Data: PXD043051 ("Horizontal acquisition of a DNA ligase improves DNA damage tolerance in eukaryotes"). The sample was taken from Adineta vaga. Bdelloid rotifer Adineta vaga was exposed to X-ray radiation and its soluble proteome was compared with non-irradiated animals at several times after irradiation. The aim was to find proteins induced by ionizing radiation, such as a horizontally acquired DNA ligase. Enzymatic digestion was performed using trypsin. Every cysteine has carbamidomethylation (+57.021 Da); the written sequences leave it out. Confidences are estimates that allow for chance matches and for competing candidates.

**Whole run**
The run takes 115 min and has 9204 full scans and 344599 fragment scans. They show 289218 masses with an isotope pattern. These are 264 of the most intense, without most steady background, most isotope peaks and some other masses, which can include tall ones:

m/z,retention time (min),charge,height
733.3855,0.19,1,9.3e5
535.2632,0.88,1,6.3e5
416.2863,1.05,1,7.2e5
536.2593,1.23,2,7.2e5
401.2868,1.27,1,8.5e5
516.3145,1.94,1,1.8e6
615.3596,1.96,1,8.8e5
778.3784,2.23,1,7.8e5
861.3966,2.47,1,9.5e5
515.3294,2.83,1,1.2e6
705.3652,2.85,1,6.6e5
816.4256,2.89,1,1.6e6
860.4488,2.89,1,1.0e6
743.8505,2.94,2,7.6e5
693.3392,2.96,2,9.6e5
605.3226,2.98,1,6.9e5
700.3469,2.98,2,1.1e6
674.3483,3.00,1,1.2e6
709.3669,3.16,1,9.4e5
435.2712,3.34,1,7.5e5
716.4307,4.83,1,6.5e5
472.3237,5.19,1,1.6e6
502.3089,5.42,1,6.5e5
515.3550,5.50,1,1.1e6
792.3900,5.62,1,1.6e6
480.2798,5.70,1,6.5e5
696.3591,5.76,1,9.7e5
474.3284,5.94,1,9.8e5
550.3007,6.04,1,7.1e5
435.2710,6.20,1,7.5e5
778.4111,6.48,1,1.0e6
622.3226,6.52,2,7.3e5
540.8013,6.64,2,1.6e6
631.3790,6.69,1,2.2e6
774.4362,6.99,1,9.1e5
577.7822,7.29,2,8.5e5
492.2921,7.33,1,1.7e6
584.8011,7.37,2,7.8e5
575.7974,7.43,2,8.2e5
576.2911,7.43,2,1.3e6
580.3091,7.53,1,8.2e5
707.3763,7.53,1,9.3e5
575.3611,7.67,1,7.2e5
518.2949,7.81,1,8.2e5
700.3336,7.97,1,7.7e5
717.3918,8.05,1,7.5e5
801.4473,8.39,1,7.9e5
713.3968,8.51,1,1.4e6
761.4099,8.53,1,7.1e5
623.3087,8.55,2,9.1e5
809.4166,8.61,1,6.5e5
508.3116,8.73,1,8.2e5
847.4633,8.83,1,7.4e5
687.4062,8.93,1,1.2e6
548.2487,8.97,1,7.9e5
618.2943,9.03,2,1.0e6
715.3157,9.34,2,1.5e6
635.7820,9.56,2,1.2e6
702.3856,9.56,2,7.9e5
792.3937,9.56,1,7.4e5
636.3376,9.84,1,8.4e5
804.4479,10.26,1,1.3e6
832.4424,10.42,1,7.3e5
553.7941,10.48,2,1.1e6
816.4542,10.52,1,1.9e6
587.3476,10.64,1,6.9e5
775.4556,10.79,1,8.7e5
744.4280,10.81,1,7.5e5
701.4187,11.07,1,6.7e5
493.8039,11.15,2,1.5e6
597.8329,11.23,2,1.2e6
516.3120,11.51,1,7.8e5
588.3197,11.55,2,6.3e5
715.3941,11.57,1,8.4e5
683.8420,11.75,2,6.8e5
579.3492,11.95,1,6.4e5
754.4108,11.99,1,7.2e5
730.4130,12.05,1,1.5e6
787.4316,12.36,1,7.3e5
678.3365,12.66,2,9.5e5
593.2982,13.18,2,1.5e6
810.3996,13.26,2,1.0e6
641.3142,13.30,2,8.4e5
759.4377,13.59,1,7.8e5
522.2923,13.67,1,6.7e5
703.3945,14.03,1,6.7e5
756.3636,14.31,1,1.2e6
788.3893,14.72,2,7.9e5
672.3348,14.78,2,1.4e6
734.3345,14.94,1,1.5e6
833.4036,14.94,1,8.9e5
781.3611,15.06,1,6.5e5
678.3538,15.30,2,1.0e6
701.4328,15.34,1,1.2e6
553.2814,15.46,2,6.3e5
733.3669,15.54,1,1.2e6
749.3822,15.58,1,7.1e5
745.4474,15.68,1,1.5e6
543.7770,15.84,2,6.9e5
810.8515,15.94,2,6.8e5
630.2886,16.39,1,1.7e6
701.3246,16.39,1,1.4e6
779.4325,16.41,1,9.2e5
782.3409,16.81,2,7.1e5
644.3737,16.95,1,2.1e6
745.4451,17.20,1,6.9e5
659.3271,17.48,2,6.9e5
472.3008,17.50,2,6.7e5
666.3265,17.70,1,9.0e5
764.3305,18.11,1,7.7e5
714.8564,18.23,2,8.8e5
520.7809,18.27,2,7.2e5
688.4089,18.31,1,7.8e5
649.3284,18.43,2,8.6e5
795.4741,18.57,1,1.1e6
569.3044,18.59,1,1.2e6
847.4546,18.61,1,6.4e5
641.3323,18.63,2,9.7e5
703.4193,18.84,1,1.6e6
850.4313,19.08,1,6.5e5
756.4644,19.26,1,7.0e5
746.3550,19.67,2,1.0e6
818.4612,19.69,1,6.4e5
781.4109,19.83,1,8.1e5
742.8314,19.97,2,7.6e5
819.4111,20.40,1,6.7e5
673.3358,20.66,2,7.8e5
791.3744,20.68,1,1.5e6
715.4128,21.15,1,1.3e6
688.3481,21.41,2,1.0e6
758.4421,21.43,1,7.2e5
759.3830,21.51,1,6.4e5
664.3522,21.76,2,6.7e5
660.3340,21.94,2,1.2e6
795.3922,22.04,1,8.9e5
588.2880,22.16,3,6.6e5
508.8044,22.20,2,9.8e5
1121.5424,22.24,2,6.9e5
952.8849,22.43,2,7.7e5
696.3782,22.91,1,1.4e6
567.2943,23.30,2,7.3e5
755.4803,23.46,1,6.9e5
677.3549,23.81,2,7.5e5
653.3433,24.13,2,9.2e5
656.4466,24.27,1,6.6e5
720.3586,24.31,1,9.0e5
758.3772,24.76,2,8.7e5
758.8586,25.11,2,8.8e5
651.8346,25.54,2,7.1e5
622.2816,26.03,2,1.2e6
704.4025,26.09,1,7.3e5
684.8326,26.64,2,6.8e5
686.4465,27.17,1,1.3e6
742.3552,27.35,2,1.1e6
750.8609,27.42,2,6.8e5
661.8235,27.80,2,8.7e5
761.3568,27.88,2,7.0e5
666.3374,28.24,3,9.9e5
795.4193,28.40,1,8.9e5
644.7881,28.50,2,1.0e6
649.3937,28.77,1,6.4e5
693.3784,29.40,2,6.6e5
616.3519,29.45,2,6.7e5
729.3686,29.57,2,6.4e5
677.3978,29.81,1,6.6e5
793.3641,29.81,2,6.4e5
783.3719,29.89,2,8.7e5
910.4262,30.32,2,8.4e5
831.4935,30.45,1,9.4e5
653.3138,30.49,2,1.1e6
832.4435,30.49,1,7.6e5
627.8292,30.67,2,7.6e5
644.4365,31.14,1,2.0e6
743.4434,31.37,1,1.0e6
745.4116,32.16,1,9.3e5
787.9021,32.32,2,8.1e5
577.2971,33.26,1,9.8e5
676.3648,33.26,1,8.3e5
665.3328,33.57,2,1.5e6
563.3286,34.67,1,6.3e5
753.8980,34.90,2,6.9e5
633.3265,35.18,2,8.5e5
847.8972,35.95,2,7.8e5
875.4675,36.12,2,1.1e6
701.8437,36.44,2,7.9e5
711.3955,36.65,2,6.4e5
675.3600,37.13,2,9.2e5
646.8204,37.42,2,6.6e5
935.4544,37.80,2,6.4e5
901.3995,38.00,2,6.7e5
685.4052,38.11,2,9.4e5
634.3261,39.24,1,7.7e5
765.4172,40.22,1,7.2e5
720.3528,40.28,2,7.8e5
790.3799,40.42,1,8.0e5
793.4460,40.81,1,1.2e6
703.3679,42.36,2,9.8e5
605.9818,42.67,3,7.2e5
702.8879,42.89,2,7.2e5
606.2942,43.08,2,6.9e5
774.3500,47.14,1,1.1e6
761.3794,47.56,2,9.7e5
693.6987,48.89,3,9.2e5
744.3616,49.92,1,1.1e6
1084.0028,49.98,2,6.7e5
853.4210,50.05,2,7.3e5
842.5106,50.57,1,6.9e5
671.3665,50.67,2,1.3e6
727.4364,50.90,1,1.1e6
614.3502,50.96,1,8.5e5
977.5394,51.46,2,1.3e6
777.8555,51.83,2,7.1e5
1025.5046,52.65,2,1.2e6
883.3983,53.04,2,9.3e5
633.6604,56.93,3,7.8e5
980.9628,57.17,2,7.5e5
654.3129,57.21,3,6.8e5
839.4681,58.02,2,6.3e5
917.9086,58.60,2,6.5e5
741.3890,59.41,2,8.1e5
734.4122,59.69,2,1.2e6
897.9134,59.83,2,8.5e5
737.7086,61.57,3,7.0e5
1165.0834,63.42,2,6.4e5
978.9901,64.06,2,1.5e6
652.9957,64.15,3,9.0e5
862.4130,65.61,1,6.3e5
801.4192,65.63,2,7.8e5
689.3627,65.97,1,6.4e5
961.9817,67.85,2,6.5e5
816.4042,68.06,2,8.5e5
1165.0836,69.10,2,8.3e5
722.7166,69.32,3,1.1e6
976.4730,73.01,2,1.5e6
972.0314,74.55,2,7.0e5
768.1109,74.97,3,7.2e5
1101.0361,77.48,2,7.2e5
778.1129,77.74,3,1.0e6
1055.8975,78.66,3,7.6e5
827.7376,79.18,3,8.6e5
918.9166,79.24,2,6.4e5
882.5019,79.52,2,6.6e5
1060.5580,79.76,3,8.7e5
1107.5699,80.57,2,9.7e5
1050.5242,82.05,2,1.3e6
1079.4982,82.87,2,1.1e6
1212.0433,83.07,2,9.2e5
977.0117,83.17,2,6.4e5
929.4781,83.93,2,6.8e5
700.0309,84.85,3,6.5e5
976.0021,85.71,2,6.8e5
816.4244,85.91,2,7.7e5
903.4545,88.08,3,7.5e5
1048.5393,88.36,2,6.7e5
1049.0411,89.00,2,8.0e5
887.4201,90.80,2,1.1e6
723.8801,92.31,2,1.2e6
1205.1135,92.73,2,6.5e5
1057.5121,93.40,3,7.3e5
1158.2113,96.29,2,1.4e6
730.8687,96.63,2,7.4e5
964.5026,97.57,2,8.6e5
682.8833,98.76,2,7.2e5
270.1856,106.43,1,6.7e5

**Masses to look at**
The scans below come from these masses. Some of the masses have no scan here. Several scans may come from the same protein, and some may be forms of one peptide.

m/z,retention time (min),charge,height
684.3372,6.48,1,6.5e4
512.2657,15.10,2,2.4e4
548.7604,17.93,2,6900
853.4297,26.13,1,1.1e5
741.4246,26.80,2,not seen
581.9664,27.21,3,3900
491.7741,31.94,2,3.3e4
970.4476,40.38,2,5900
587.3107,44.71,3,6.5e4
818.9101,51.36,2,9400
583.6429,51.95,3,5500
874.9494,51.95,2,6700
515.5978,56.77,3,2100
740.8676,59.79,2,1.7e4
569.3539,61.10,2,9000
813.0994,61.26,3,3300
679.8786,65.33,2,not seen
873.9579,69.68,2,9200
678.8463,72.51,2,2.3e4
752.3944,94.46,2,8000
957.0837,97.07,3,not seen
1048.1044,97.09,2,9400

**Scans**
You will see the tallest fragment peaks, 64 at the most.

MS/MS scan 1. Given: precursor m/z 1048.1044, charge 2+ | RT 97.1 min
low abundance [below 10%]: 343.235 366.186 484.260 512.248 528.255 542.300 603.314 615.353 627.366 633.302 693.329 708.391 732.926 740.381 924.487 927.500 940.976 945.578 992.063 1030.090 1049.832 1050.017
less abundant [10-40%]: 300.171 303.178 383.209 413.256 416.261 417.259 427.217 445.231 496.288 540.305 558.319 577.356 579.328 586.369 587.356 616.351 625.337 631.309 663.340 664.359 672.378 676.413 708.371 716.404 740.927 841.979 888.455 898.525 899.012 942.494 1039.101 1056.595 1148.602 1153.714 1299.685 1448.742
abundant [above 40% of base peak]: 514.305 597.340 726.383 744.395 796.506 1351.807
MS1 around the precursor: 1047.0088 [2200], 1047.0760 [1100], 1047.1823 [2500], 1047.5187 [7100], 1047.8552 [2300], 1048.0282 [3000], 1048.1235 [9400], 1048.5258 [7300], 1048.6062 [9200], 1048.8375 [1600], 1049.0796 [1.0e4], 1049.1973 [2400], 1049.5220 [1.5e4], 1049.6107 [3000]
Shortlist:
1. LWLTTEPTPLFPIGILQR - 99%
Identified fragments:
ion	m/z
b2	300.171
y2	303.178
b3	413.256
y3	416.261
internal LTTE	445.231
b4-18	496.288
b4	514.305
y10^2	577.356
y5	586.369
a5	587.356
b5-18	597.340
b5	615.353
y12^2	676.413
a6	716.404
b6-18	726.383
y13^2	740.927
b6	744.395
y7	796.506
y15^2	841.979
y16^2	898.525
b8-18	924.487
b8	942.494
p-18^2	1039.101
y10	1153.714
b11	1299.685
y12	1351.807

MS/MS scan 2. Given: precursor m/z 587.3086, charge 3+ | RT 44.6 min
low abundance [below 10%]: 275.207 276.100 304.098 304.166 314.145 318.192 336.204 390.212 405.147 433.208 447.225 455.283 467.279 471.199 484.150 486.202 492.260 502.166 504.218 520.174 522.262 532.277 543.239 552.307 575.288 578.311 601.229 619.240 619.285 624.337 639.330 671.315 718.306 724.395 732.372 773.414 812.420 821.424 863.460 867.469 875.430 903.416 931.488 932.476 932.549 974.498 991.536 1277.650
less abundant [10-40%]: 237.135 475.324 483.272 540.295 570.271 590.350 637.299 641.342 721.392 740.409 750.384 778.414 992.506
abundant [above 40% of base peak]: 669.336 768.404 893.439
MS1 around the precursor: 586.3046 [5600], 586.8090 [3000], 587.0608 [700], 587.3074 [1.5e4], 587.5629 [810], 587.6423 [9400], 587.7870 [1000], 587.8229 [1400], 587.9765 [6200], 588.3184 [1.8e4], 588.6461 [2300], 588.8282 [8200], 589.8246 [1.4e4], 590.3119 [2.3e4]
Shortlist:
1. HVVFGEVVDGMDTVKK - 75%
2. something unlisted - 25%
Identified fragments:
ion	m/z
b2	237.135
y2	275.207
internal DGM	304.098
internal VFG	304.166
b3-18	318.192
b3	336.204
internal GMDT	405.147
internal VFGE	433.208
y8^2	447.225
y4	475.324
b4	483.272
b5	540.295
y5	590.350
y12^2	639.330
a6	641.342
b6	669.336
y6	721.392
a7	740.409
b7-18	750.384
b7	768.404
y7	778.414
b8	867.469
y8-18	875.430
y8	893.439
y9-18	974.498
y9	992.506
y12	1277.650

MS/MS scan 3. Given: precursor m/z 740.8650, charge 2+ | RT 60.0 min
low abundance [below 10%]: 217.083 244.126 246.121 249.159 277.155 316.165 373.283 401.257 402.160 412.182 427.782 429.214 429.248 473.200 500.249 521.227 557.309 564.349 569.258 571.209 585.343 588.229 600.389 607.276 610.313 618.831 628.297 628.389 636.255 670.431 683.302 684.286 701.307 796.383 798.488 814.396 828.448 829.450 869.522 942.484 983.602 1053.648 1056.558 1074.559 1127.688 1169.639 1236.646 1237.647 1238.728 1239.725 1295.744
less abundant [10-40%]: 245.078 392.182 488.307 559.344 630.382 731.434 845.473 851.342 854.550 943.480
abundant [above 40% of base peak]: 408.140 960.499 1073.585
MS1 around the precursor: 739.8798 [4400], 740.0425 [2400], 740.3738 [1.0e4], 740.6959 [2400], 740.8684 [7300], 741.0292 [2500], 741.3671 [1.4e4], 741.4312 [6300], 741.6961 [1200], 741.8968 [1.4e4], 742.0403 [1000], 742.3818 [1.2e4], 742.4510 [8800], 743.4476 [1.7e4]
Shortlist:
1. DEYIDNTAADIIK - 99%
Identified fragments:
ion	m/z
a2	217.083
b2	245.078
internal YI-28	249.159
internal YI	277.155
y3	373.283
internal YID	392.182
internal DNTA	402.160
b3	408.140
y4	488.307
b4	521.227
y5	559.344
y11-17^2	610.313
y11^2	618.831
y6	630.382
b5	636.255
y7	731.434
y8-17	828.448
y8	845.473
b7	851.342
y9-18	942.484
y9-17	943.480
y9	960.499
y10-17	1056.558
y10	1073.585
y11	1236.646
y11 13C	1237.647

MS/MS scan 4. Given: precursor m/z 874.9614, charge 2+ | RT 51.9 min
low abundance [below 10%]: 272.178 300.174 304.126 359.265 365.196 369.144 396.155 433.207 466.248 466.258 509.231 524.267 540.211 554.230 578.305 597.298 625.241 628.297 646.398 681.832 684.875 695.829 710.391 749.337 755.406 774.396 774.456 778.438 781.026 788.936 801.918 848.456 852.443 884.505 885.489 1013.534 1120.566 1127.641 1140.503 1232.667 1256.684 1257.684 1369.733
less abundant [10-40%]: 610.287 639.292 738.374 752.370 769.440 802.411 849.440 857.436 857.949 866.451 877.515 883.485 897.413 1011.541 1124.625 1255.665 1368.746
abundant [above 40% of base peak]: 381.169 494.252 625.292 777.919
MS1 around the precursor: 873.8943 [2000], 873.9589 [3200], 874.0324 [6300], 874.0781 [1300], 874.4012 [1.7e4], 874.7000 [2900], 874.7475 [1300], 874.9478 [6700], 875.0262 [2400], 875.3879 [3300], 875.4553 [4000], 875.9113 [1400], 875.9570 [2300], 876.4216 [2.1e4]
Shortlist:
1. GHWLMLQNCHLLVK - 99%
Identified fragments:
ion	m/z
y3	359.265
b3	381.169
a4	466.258
b4	494.252
internal CHLL	524.267
a5	597.298
b5	625.292
b10^2	639.292
y11^2	684.875
b11^2	695.829
b6	738.374
b12^2	752.370
y6	769.440
y12^2	777.919
y7	883.485
y8	1011.541
y9	1124.625
b9	1140.503
y10	1255.665
y11	1368.746

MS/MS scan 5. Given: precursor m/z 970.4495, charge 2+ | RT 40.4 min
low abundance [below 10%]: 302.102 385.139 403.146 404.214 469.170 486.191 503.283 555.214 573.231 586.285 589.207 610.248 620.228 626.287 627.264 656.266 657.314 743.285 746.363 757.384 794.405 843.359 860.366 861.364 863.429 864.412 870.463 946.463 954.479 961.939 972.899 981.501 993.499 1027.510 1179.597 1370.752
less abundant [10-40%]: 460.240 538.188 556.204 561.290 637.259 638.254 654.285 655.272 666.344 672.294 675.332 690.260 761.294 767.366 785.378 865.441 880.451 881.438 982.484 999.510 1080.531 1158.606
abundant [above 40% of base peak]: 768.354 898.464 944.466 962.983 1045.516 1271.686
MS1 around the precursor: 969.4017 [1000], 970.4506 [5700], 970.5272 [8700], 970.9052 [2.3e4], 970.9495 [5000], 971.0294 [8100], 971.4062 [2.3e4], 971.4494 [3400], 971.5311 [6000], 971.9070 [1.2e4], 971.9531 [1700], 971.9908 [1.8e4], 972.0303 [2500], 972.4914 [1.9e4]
Shortlist:
1. DDATADTAVSQAQYVQEK - 99%
Identified fragments:
ion	m/z
b3	302.102
b4-18	385.139
b4	403.146
y3	404.214
y4	503.283
b6	589.207
y5	666.344
b7	690.260
b8-18	743.285
b8	761.294
y6	794.405
b9	860.366
b9 13C	861.364
y7	865.441
p-17^2	961.939
y8	993.499
y9	1080.531
y10	1179.597

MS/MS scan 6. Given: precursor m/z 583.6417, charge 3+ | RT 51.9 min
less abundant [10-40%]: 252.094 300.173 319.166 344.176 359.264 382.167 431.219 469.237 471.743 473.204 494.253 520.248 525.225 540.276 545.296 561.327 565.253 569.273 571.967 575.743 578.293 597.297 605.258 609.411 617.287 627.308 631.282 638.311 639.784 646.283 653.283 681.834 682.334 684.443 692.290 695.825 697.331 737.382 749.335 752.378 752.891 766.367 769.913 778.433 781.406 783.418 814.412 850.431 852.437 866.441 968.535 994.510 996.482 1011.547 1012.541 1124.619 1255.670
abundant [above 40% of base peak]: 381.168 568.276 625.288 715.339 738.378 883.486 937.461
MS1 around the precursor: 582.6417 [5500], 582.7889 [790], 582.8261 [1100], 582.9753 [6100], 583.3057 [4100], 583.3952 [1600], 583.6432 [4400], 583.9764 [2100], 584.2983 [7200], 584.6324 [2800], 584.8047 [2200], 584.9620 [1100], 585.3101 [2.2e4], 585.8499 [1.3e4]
The same neutral mass as scan 4, in a different charge state and at about the same time. Shared peaks include that scan's b6, b11^2, b12^2, y3, y7, y8, y9 and y10.
Shortlist:
1. GHWLMLQNCHLLVK - 99%
Identified fragments:
ion	m/z
y3	359.264
b3	381.168
b4	494.253
internal NCHL	525.225
internal HWLM	568.276
a5	597.297
y5	609.411
b5	625.288
b11^2	695.825
b6	738.378
b12^2	752.378
b7	866.441
y7	883.486
y8-17	994.510
y8	1011.547
y9	1124.619
y10	1255.670

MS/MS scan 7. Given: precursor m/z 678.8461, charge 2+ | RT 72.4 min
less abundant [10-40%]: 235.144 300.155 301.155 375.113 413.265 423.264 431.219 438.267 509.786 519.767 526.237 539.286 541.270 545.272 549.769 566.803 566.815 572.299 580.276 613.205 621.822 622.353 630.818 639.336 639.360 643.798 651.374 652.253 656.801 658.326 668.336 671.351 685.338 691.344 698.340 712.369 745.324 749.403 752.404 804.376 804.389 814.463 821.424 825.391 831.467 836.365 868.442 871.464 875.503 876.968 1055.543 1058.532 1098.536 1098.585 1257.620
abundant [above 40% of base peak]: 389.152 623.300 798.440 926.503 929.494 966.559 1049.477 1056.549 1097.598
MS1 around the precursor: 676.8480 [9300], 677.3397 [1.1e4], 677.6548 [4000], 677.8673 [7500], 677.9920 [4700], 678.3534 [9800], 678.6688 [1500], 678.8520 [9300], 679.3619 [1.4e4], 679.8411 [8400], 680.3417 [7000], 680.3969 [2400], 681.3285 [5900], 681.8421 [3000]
Shortlist:
1. VCMTILDTYLK - 90%
Identified fragments:
ion	m/z
y3	423.264
y5	639.336
y6	752.404
y8	966.559
y9	1097.598
y10	1257.620

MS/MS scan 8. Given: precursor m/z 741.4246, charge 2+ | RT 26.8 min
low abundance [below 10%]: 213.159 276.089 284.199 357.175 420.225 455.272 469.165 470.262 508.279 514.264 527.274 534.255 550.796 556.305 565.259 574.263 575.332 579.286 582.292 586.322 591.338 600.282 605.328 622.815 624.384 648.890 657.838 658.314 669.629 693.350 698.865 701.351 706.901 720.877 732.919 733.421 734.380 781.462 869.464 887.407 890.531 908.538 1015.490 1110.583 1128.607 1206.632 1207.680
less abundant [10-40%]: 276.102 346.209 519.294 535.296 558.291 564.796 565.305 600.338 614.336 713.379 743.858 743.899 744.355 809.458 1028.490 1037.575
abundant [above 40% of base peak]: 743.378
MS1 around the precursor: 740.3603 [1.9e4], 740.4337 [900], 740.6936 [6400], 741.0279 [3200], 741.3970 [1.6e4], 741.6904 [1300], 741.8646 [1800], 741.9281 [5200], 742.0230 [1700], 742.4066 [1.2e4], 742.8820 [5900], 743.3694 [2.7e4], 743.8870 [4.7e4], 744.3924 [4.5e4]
Shortlist:
1. SVRPALGQVEVAQK - 80%
2. SVRPAIGQVEVAQK - 10%
I/L variants: identical fragment masses.
Identified fragments, taking the likeliest candidate:
ion	m/z
y3	346.209
b10^2	519.294
y5-18	556.305
b6	624.384
p-17^2	732.919
p-17^2 13C	733.421
b8	809.458
b9	908.538
b10	1037.575
b12	1207.680

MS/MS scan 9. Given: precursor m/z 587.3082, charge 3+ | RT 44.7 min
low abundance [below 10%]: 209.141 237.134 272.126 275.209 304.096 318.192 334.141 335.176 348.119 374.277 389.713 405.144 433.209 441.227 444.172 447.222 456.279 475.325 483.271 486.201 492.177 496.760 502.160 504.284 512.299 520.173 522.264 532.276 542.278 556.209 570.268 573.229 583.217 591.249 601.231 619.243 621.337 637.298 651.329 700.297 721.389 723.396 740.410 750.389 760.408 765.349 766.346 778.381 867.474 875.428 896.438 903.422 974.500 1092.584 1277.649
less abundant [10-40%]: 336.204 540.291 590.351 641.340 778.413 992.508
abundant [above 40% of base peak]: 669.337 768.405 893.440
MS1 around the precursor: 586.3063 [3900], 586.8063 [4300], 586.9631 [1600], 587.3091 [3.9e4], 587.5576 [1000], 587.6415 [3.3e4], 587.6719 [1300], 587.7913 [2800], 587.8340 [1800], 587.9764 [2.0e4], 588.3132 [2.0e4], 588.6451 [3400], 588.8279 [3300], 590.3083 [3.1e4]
Shortlist:
1. HVVFGEVVDGMDTVKK - 75%
2. something unlisted - 25%
Identified fragments:
ion	m/z
a2	209.141
b2	237.134
internal VDG	272.126
y2	275.209
internal DGM	304.096
b3-18	318.192
internal FGE	334.141
b6^2	335.176
b3	336.204
y3	374.277
y7^2	389.713
internal GMDT	405.144
internal VFGE	433.209
y8^2	447.222
y4	475.325
b4	483.271
y9^2	496.760
a5	512.299
b5	540.291
y5	590.351
a6	641.340
b6-18	651.329
b6	669.337
y6	721.389
a7	740.410
b7-18	750.389
y7-18	760.408
b7	768.405
y7	778.413
b8	867.474
y8-18	875.428
y8	893.440
y9-18	974.500
y9	992.508
y12	1277.649

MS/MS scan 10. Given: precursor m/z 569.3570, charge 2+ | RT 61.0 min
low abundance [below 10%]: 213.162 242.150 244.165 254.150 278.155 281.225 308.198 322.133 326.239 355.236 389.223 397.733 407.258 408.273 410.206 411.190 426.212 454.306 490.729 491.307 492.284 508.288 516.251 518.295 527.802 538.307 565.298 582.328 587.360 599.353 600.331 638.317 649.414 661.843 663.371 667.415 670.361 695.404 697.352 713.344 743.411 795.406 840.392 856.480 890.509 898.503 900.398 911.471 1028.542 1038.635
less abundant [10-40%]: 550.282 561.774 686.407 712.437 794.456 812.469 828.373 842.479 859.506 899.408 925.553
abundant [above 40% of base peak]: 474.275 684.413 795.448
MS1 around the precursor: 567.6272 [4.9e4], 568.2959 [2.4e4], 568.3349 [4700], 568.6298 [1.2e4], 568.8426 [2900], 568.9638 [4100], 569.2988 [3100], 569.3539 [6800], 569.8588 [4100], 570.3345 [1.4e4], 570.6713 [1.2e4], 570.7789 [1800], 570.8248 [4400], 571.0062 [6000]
Shortlist:
1. VLIQPLPVMK - 99%
Identified fragments:
ion	m/z
b2	213.162
internal IQ	242.150
y2	278.155
internal PLP	308.198
b3	326.239
internal LIQ	355.236
b4	454.306
y4	474.275
internal PLPVM	538.307
y5	587.360
y6	684.413
y7-17	795.448
y7	812.469
y8	925.553
y9	1038.635

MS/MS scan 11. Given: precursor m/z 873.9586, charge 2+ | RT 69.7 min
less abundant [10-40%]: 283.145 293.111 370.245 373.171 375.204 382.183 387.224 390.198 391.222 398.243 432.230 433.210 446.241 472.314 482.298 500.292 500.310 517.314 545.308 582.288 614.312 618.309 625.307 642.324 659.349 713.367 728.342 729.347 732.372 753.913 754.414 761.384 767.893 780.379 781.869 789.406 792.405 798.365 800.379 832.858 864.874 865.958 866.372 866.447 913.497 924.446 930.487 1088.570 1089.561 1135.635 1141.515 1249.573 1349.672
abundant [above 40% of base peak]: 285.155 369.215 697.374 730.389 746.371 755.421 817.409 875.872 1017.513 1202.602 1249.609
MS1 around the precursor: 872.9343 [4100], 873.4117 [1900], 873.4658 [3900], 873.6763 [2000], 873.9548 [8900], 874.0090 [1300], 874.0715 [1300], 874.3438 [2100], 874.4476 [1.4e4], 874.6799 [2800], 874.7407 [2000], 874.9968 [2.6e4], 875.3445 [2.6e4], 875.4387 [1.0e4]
Shortlist:
1. AVNLFNASLAQDIQDK - 99%
Identified fragments:
ion	m/z
b3	285.155
a4	370.245
y3-17	373.171
internal NLF	375.204
y3	390.198
b4	398.243
internal LFNA	446.241
a5	517.314
b5	545.308
y5	618.309
b6-17	642.324
b6	659.349
b7-17	713.367
y6-17	729.347
b7	730.389
y6	746.371
y14-17^2	780.379
b8	817.409
y9	1017.513
y10	1088.570
y11	1202.602
y12	1349.672

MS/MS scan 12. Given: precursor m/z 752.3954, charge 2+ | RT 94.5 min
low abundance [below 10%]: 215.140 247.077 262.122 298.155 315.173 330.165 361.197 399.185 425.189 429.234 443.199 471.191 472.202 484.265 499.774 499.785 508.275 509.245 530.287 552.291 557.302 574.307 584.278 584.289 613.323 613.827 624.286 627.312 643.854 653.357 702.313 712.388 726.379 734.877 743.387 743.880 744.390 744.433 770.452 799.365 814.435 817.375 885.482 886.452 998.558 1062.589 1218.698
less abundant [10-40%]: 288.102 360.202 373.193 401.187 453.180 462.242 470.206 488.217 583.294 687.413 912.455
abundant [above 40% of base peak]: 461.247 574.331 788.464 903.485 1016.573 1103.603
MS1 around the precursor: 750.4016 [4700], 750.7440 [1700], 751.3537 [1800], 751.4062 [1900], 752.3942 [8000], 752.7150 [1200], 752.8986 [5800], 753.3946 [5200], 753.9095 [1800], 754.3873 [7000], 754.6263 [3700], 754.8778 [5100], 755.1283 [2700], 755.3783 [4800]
Shortlist:
1. (ac)-MNLSLDTILTNAR - 99%
Identified fragments:
ion	m/z
internal TI	215.140
b2	288.102
internal LDT	330.165
y3	360.202
a3	373.193
b3	401.187
internal LSLD	429.234
y4	461.247
b4-18	470.206
b4-17	471.191
b4	488.217
y9-18^2	499.785
y5-17	557.302
y5	574.331
b5-18	583.294
b5-17	584.278
y6	687.413
p-18^2	743.387
p-17^2	743.880
y7-18	770.452
y7	788.464
b7-18	799.365
b7	817.375
y8-18	885.482
y8	903.485
b8-18	912.455
y9-18	998.558
y9	1016.573
y10	1103.603

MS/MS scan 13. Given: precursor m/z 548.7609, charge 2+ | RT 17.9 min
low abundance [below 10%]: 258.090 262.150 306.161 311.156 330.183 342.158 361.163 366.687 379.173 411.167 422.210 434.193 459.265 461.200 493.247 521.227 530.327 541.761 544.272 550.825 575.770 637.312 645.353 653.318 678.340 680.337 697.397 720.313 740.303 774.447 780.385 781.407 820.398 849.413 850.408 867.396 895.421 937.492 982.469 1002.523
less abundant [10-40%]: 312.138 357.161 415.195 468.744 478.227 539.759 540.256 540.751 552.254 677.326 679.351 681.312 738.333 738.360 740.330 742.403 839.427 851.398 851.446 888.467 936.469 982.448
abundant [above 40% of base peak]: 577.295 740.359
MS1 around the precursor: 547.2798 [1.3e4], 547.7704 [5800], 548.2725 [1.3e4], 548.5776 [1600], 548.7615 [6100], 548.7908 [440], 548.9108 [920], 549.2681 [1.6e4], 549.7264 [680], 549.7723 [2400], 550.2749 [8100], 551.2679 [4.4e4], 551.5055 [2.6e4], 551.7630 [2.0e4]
Shortlist:
1. CPVYVTSDR - 99%
Identified fragments:
ion	m/z
b2	258.090
b3	357.161
y4-17	461.200
y8^2	468.744
y4	478.227
p-18^2	539.759
p-18^2 13C	540.256
y5	577.295
y6	740.359
y7	839.427

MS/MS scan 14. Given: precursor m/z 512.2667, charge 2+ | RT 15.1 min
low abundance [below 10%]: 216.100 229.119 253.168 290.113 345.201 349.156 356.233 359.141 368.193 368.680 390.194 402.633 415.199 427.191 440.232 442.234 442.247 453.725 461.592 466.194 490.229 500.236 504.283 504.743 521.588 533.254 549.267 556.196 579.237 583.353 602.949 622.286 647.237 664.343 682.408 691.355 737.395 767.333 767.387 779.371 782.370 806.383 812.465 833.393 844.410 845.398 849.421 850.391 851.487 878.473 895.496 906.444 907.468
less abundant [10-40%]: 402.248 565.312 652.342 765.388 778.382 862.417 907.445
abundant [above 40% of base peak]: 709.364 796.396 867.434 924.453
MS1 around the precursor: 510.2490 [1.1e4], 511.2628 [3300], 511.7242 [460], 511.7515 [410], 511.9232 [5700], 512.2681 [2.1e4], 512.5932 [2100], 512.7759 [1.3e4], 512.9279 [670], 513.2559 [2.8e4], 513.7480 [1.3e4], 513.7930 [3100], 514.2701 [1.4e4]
Shortlist:
1. VGASGSYINR - 99%
Identified fragments:
ion	m/z
internal GAS	216.100
y7-17^2	390.194
y3	402.248
y9-18^2	453.725
y4	565.312
b7	622.286
y5	652.342
y6-18	691.355
y6	709.364
y7-18	778.382
y7-17	779.371
y7	796.396
b9	849.421
y8	867.434
y9-18	906.444
y9	924.453

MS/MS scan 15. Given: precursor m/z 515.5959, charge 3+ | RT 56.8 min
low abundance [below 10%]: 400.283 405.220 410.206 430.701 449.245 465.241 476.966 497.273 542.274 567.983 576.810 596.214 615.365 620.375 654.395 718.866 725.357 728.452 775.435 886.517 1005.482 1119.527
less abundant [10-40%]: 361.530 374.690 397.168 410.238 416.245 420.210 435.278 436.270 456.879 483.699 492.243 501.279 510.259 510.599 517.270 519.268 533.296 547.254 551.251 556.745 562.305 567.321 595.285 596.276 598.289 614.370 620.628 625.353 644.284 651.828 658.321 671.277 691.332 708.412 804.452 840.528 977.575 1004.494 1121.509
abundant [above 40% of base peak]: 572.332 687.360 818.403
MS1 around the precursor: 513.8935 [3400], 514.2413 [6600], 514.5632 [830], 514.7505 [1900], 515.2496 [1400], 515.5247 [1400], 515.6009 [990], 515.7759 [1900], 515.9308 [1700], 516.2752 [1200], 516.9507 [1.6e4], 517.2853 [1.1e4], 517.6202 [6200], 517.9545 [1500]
Shortlist:
1. KNLANWMDHFLR - 99%
Identified fragments:
ion	m/z
b4-17	410.238
y3	435.278
b9-17^2	547.254
y8-17^2	551.251
y4	572.332
y9^2	595.285
y10^2	651.828
y5	687.360
y6	818.403

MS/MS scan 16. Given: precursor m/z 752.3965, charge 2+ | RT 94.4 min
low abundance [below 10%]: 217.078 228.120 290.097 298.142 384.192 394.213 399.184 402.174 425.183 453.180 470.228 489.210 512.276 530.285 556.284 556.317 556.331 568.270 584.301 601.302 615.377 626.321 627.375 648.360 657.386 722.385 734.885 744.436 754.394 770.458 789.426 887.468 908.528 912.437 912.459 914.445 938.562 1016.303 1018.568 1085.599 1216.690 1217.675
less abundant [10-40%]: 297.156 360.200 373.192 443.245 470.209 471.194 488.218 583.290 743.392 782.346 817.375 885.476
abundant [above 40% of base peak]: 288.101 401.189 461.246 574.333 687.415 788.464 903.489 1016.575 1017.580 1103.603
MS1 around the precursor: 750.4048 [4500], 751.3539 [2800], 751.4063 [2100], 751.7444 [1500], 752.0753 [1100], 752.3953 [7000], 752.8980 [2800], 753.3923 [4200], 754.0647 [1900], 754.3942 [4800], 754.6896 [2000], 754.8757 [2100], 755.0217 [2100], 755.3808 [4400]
Same precursor as scan 12 and at about the same time. The peaks in common include that scan's y3, y4, y5, y6, y7, y8, y9 and y10.
Shortlist:
1. (ac)-MNLSLDTILTNAR - 99%
Identified fragments:
ion	m/z
b2	288.101
y3	360.200
a3	373.192
b3	401.189
y4	461.246
b4-18	470.209
b4-17	471.194
b4	488.218
y5-18	556.317
y5	574.333
b5-18	583.290
b5	601.302
y6	687.415
p-18^2	743.392
y7-18	770.458
y7	788.464
b7	817.375
y8-18	885.476
y8	903.489
b8-18	912.459
y9	1016.575
y9 13C	1017.580
y10-18	1085.599
y10	1103.603
y11	1216.690

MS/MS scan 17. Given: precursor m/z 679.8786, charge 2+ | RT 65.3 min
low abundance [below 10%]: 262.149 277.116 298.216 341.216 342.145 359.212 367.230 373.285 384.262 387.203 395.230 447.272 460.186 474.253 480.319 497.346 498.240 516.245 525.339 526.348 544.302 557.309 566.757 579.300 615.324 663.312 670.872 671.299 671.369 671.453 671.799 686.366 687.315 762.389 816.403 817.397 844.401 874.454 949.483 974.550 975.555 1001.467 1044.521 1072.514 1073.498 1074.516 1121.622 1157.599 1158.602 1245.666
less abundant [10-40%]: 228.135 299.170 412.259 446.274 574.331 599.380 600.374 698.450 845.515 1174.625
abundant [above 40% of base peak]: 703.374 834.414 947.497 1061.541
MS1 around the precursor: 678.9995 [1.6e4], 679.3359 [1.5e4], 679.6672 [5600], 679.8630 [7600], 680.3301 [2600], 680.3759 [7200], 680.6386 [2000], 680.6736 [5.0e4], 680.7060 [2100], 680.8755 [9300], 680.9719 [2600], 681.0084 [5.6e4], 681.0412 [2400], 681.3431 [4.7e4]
Shortlist:
1. IAINLMEQAISR - 99%
Identified fragments:
ion	m/z
internal IN	228.135
y2	262.149
b3	298.216
internal AIN	299.170
internal INL	341.216
a4	384.262
b4-17	395.230
b4	412.259
y4	446.274
internal MEQA	460.186
y8^2	474.253
a5	497.346
b5	525.339
y5-17	557.309
y5	574.331
y10-17^2	579.300
p-18^2	670.872
p-17^2	671.369
y6	703.374
y7-18	816.403
y7	834.414
y8	947.497
y9-17	1044.521
y9	1061.541
y10-17	1157.599
y10-17 13C	1158.602
y10	1174.625
y11	1245.666

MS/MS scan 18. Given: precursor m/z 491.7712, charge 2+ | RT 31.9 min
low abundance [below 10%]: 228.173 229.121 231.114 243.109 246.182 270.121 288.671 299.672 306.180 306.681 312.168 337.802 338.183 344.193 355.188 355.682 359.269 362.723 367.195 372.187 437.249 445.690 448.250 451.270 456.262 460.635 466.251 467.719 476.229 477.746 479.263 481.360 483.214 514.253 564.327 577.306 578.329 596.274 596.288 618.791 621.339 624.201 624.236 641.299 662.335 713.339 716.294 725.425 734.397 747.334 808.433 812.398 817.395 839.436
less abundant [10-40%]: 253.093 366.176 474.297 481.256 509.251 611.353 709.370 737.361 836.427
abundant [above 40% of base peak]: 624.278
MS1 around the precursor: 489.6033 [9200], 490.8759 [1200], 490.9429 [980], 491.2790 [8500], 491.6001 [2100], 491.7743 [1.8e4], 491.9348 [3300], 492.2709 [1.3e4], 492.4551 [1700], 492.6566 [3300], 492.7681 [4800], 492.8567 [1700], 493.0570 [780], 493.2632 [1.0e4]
Shortlist: none found

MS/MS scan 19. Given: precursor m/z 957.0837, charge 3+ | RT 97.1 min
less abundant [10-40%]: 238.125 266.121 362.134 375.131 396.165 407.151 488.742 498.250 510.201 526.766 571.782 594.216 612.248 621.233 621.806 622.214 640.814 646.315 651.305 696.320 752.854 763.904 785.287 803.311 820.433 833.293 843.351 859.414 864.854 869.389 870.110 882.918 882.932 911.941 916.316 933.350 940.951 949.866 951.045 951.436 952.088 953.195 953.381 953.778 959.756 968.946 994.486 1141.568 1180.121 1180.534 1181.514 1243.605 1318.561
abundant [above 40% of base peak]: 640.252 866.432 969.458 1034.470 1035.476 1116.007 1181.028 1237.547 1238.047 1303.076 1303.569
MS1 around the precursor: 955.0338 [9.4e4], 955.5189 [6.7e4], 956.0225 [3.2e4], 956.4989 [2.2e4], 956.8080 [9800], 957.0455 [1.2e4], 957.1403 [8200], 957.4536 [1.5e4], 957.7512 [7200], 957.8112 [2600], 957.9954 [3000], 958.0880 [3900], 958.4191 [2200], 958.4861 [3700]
Shortlist:
1. TYMNEYMGDFIFDTFQPFYFHR - 99%
Identified fragments:
ion	m/z
internal MNE	375.131
b3	396.165
b4	510.201
b5-18	621.233
y9^2	621.806
b5-17	622.214
y11^2	752.854
b6-17	785.287
y6	866.432
y13^2	882.932
b7-17	916.316
b7	933.350
y15^2	968.946
y7	994.486
y16^2	1034.470
y17^2	1116.007
y8	1141.568
y18^2	1180.534
y18^2 13C	1181.028
y19^2	1237.547
y19^2 13C	1238.047
y20^2	1303.076
y20^2 13C	1303.569

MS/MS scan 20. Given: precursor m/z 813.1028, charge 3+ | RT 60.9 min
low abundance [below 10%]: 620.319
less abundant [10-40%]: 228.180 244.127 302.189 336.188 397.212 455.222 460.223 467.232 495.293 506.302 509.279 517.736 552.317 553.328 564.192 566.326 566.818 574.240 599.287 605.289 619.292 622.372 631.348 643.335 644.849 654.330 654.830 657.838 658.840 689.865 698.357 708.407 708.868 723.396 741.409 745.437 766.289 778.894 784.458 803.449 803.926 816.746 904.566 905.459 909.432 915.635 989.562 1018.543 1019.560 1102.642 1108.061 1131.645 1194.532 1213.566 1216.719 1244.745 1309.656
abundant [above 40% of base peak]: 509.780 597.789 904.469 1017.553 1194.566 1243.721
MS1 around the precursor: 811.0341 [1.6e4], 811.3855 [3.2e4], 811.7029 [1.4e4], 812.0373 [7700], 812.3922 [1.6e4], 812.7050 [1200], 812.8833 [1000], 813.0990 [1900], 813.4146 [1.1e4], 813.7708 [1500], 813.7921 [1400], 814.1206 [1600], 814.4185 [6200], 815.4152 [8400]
Shortlist:
1. FRVPPGSYIIIPSTYDSDKPGK - 90%
Identified fragments:
ion	m/z
y8^2	455.222
b9^2	509.279
b9^2 13C	509.780
y11^2	597.789
b11^2	622.372
y6	631.348
y12^2	654.330
y12^2 13C	654.830
b7-18	723.396
b7	741.409
b8	904.469
y8	909.432
a9	989.562
b9	1017.553
y11	1194.566
b11	1243.721

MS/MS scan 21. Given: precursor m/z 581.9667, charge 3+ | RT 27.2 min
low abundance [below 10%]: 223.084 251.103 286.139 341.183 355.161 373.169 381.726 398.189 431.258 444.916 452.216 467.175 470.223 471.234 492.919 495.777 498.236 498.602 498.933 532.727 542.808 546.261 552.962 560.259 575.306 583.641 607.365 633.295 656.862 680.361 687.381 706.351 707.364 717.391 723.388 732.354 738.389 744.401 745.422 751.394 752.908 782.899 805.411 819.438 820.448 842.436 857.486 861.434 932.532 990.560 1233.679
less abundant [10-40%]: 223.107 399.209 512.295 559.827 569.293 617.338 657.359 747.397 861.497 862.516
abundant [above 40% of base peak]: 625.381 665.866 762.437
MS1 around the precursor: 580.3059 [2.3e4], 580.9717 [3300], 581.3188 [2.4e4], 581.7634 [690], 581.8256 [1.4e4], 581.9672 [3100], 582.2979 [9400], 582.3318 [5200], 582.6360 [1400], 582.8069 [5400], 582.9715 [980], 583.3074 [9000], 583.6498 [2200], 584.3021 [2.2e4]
Shortlist:
1. SYYPDKEVHIIHSR - 99%
Identified fragments:
ion	m/z
a2	223.107
b2	251.103
internal PDK	341.183
y6^2	381.726
y3	399.209
y7^2	431.258
internal PDKE	470.223
y8^2	495.777
y12^3	498.602
y12^3 13C	498.933
y4	512.295
y9^2	559.827
b9^2	560.259
internal PDKEV	569.293
y5-18	607.365
y10^2	617.338
y5	625.381
y11-18^2	656.862
y11-17^2	657.359
y11^2	665.866
internal PDKEVH	706.351
y12-18^2	738.389
y6-17	745.422
y12^2	747.397
y6	762.437
y7	861.497
y8	990.560
y10	1233.679

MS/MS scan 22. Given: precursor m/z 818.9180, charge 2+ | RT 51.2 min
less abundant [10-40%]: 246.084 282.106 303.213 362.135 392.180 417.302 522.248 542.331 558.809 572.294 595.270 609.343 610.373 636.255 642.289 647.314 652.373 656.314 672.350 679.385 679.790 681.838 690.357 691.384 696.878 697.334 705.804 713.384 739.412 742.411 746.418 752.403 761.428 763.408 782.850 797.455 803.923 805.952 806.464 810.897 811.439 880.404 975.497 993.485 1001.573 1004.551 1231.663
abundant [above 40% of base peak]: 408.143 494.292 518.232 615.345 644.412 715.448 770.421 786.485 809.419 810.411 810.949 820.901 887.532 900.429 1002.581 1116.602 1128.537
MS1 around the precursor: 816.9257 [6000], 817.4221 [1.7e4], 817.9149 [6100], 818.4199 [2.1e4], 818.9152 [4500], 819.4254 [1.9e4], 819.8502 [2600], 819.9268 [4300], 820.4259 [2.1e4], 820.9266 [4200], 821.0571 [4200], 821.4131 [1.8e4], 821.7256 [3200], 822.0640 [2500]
Relative to scan 3, this peptide measures about 156.11 Da heavier. Shared peaks include scan 3's b3 and b5. Moved by the same mass: scan 3's y4 to 644.412 (y5 here), y5 to 715.448 (y6 here), y6 to 786.485 (y7 here), y7 to 887.532 (y8 here), y8 to 1001.573 (y9 here).
Shortlist:
1. DEYIDNTAADIIKR - 99%
Identified fragments:
ion	m/z
y2	303.213
internal YID	392.180
b3	408.143
y10^2	558.809
y11^2	615.345
b5	636.255
y5	644.412
y12^2	696.878
y6	715.448
y13-18^2	752.403
y7	786.485
p-17^2	810.411
y8	887.532
y9	1001.573
y10	1116.602

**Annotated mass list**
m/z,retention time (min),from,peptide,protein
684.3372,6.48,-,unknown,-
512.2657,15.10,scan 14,VGASGSYINR,Peptidase C2 calpain domain-containing protein (A0A813PP14)
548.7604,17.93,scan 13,CPVYVTSDR,AAA+ ATPase domain-containing protein (A0A814SV53)
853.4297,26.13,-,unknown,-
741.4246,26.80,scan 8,SVRPALGQVEVAQK (I or L uncertain),FAD/NAD(P)-binding domain-containing protein (A0A819HHM0)
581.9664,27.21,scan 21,SYYPDKEVHIIHSR,FAD/NAD(P)-binding domain-containing protein (A0A819HHM0)
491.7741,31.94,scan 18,unknown,-
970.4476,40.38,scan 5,DDATADTAVSQAQYVQEK,FGFR1 oncogene partner 2 homolog (A0A814FIR8)
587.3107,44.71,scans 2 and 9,HVVFGEVVDGMDTVKK (uncertain),-
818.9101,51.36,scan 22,DEYIDNTAADIIKR,AAA+ ATPase domain-containing protein (A0A814SV53)
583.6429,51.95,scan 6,GHWLMLQNCHLLVK,AAA+ ATPase domain-containing protein (A0A814SV53)
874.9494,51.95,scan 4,GHWLMLQNCHLLVK,AAA+ ATPase domain-containing protein (A0A814SV53)
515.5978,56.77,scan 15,KNLANWMDHFLR,AAA+ ATPase domain-containing protein (A0A814SV53)
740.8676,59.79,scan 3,DEYIDNTAADIIK,AAA+ ATPase domain-containing protein (A0A814SV53)
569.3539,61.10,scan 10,VLIQPLPVMK,AAA+ ATPase domain-containing protein (A0A814SV53)
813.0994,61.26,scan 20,FRVPPGSYIIIPSTYDSDKPGK,Peptidase C2 calpain domain-containing protein (A0A813PP14)
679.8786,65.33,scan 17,IAINLMEQAISR,AAA+ ATPase domain-containing protein (A0A814SV53)
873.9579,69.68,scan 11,AVNLFNASLAQDIQDK,a variant or close relative of FGFR1 oncogene partner 2 homolog (A0A814FIR8)
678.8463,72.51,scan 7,VCMTILDTYLK,AAA+ ATPase domain-containing protein (A0A814SV53)
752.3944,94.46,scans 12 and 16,(ac)-MNLSLDTILTNAR,FGFR1 oncogene partner 2 homolog (A0A814FIR8)
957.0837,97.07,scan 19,TYMNEYMGDFIFDTFQPFYFHR,AAA+ ATPase domain-containing protein (A0A814SV53)
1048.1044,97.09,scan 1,LWLTTEPTPLFPIGILQR,AAA+ ATPase domain-containing protein (A0A814SV53)

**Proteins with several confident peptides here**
- Scans 1, 3, 4, 6, 7, 10, 13, 15, 17, 19 and 22: 10 peptides of AAA+ ATPase domain-containing protein (EDS130_LOCUS22732, A0A814SV53, Adineta ricciae). These scans cover residues 3045-3070, 3091-3108, 3182-3192, 3231-3252, 3334-3347, 3433-3444, 3540-3549 and 3566-3574 of its 3609 residues.
- Scans 5, 11, 12 and 16: 3 peptides of FGFR1 oncogene partner 2 homolog (EDS130_LOCUS13996, A0A814FIR8, Adineta ricciae) or of its close relatives.
- Scans 8 and 21: 2 peptides of FAD/NAD(P)-binding domain-containing protein (OXD698_LOCUS23917, A0A819HHM0, Adineta steineri). These scans cover residues 176-189 and 300-313 of its 388 residues.
- Scans 14 and 20: 2 peptides of Peptidase C2 calpain domain-containing protein (EDS130_LOCUS26497, A0A813PP14, Adineta ricciae). These scans cover residues 7-16 and 23-44 of its 141 residues.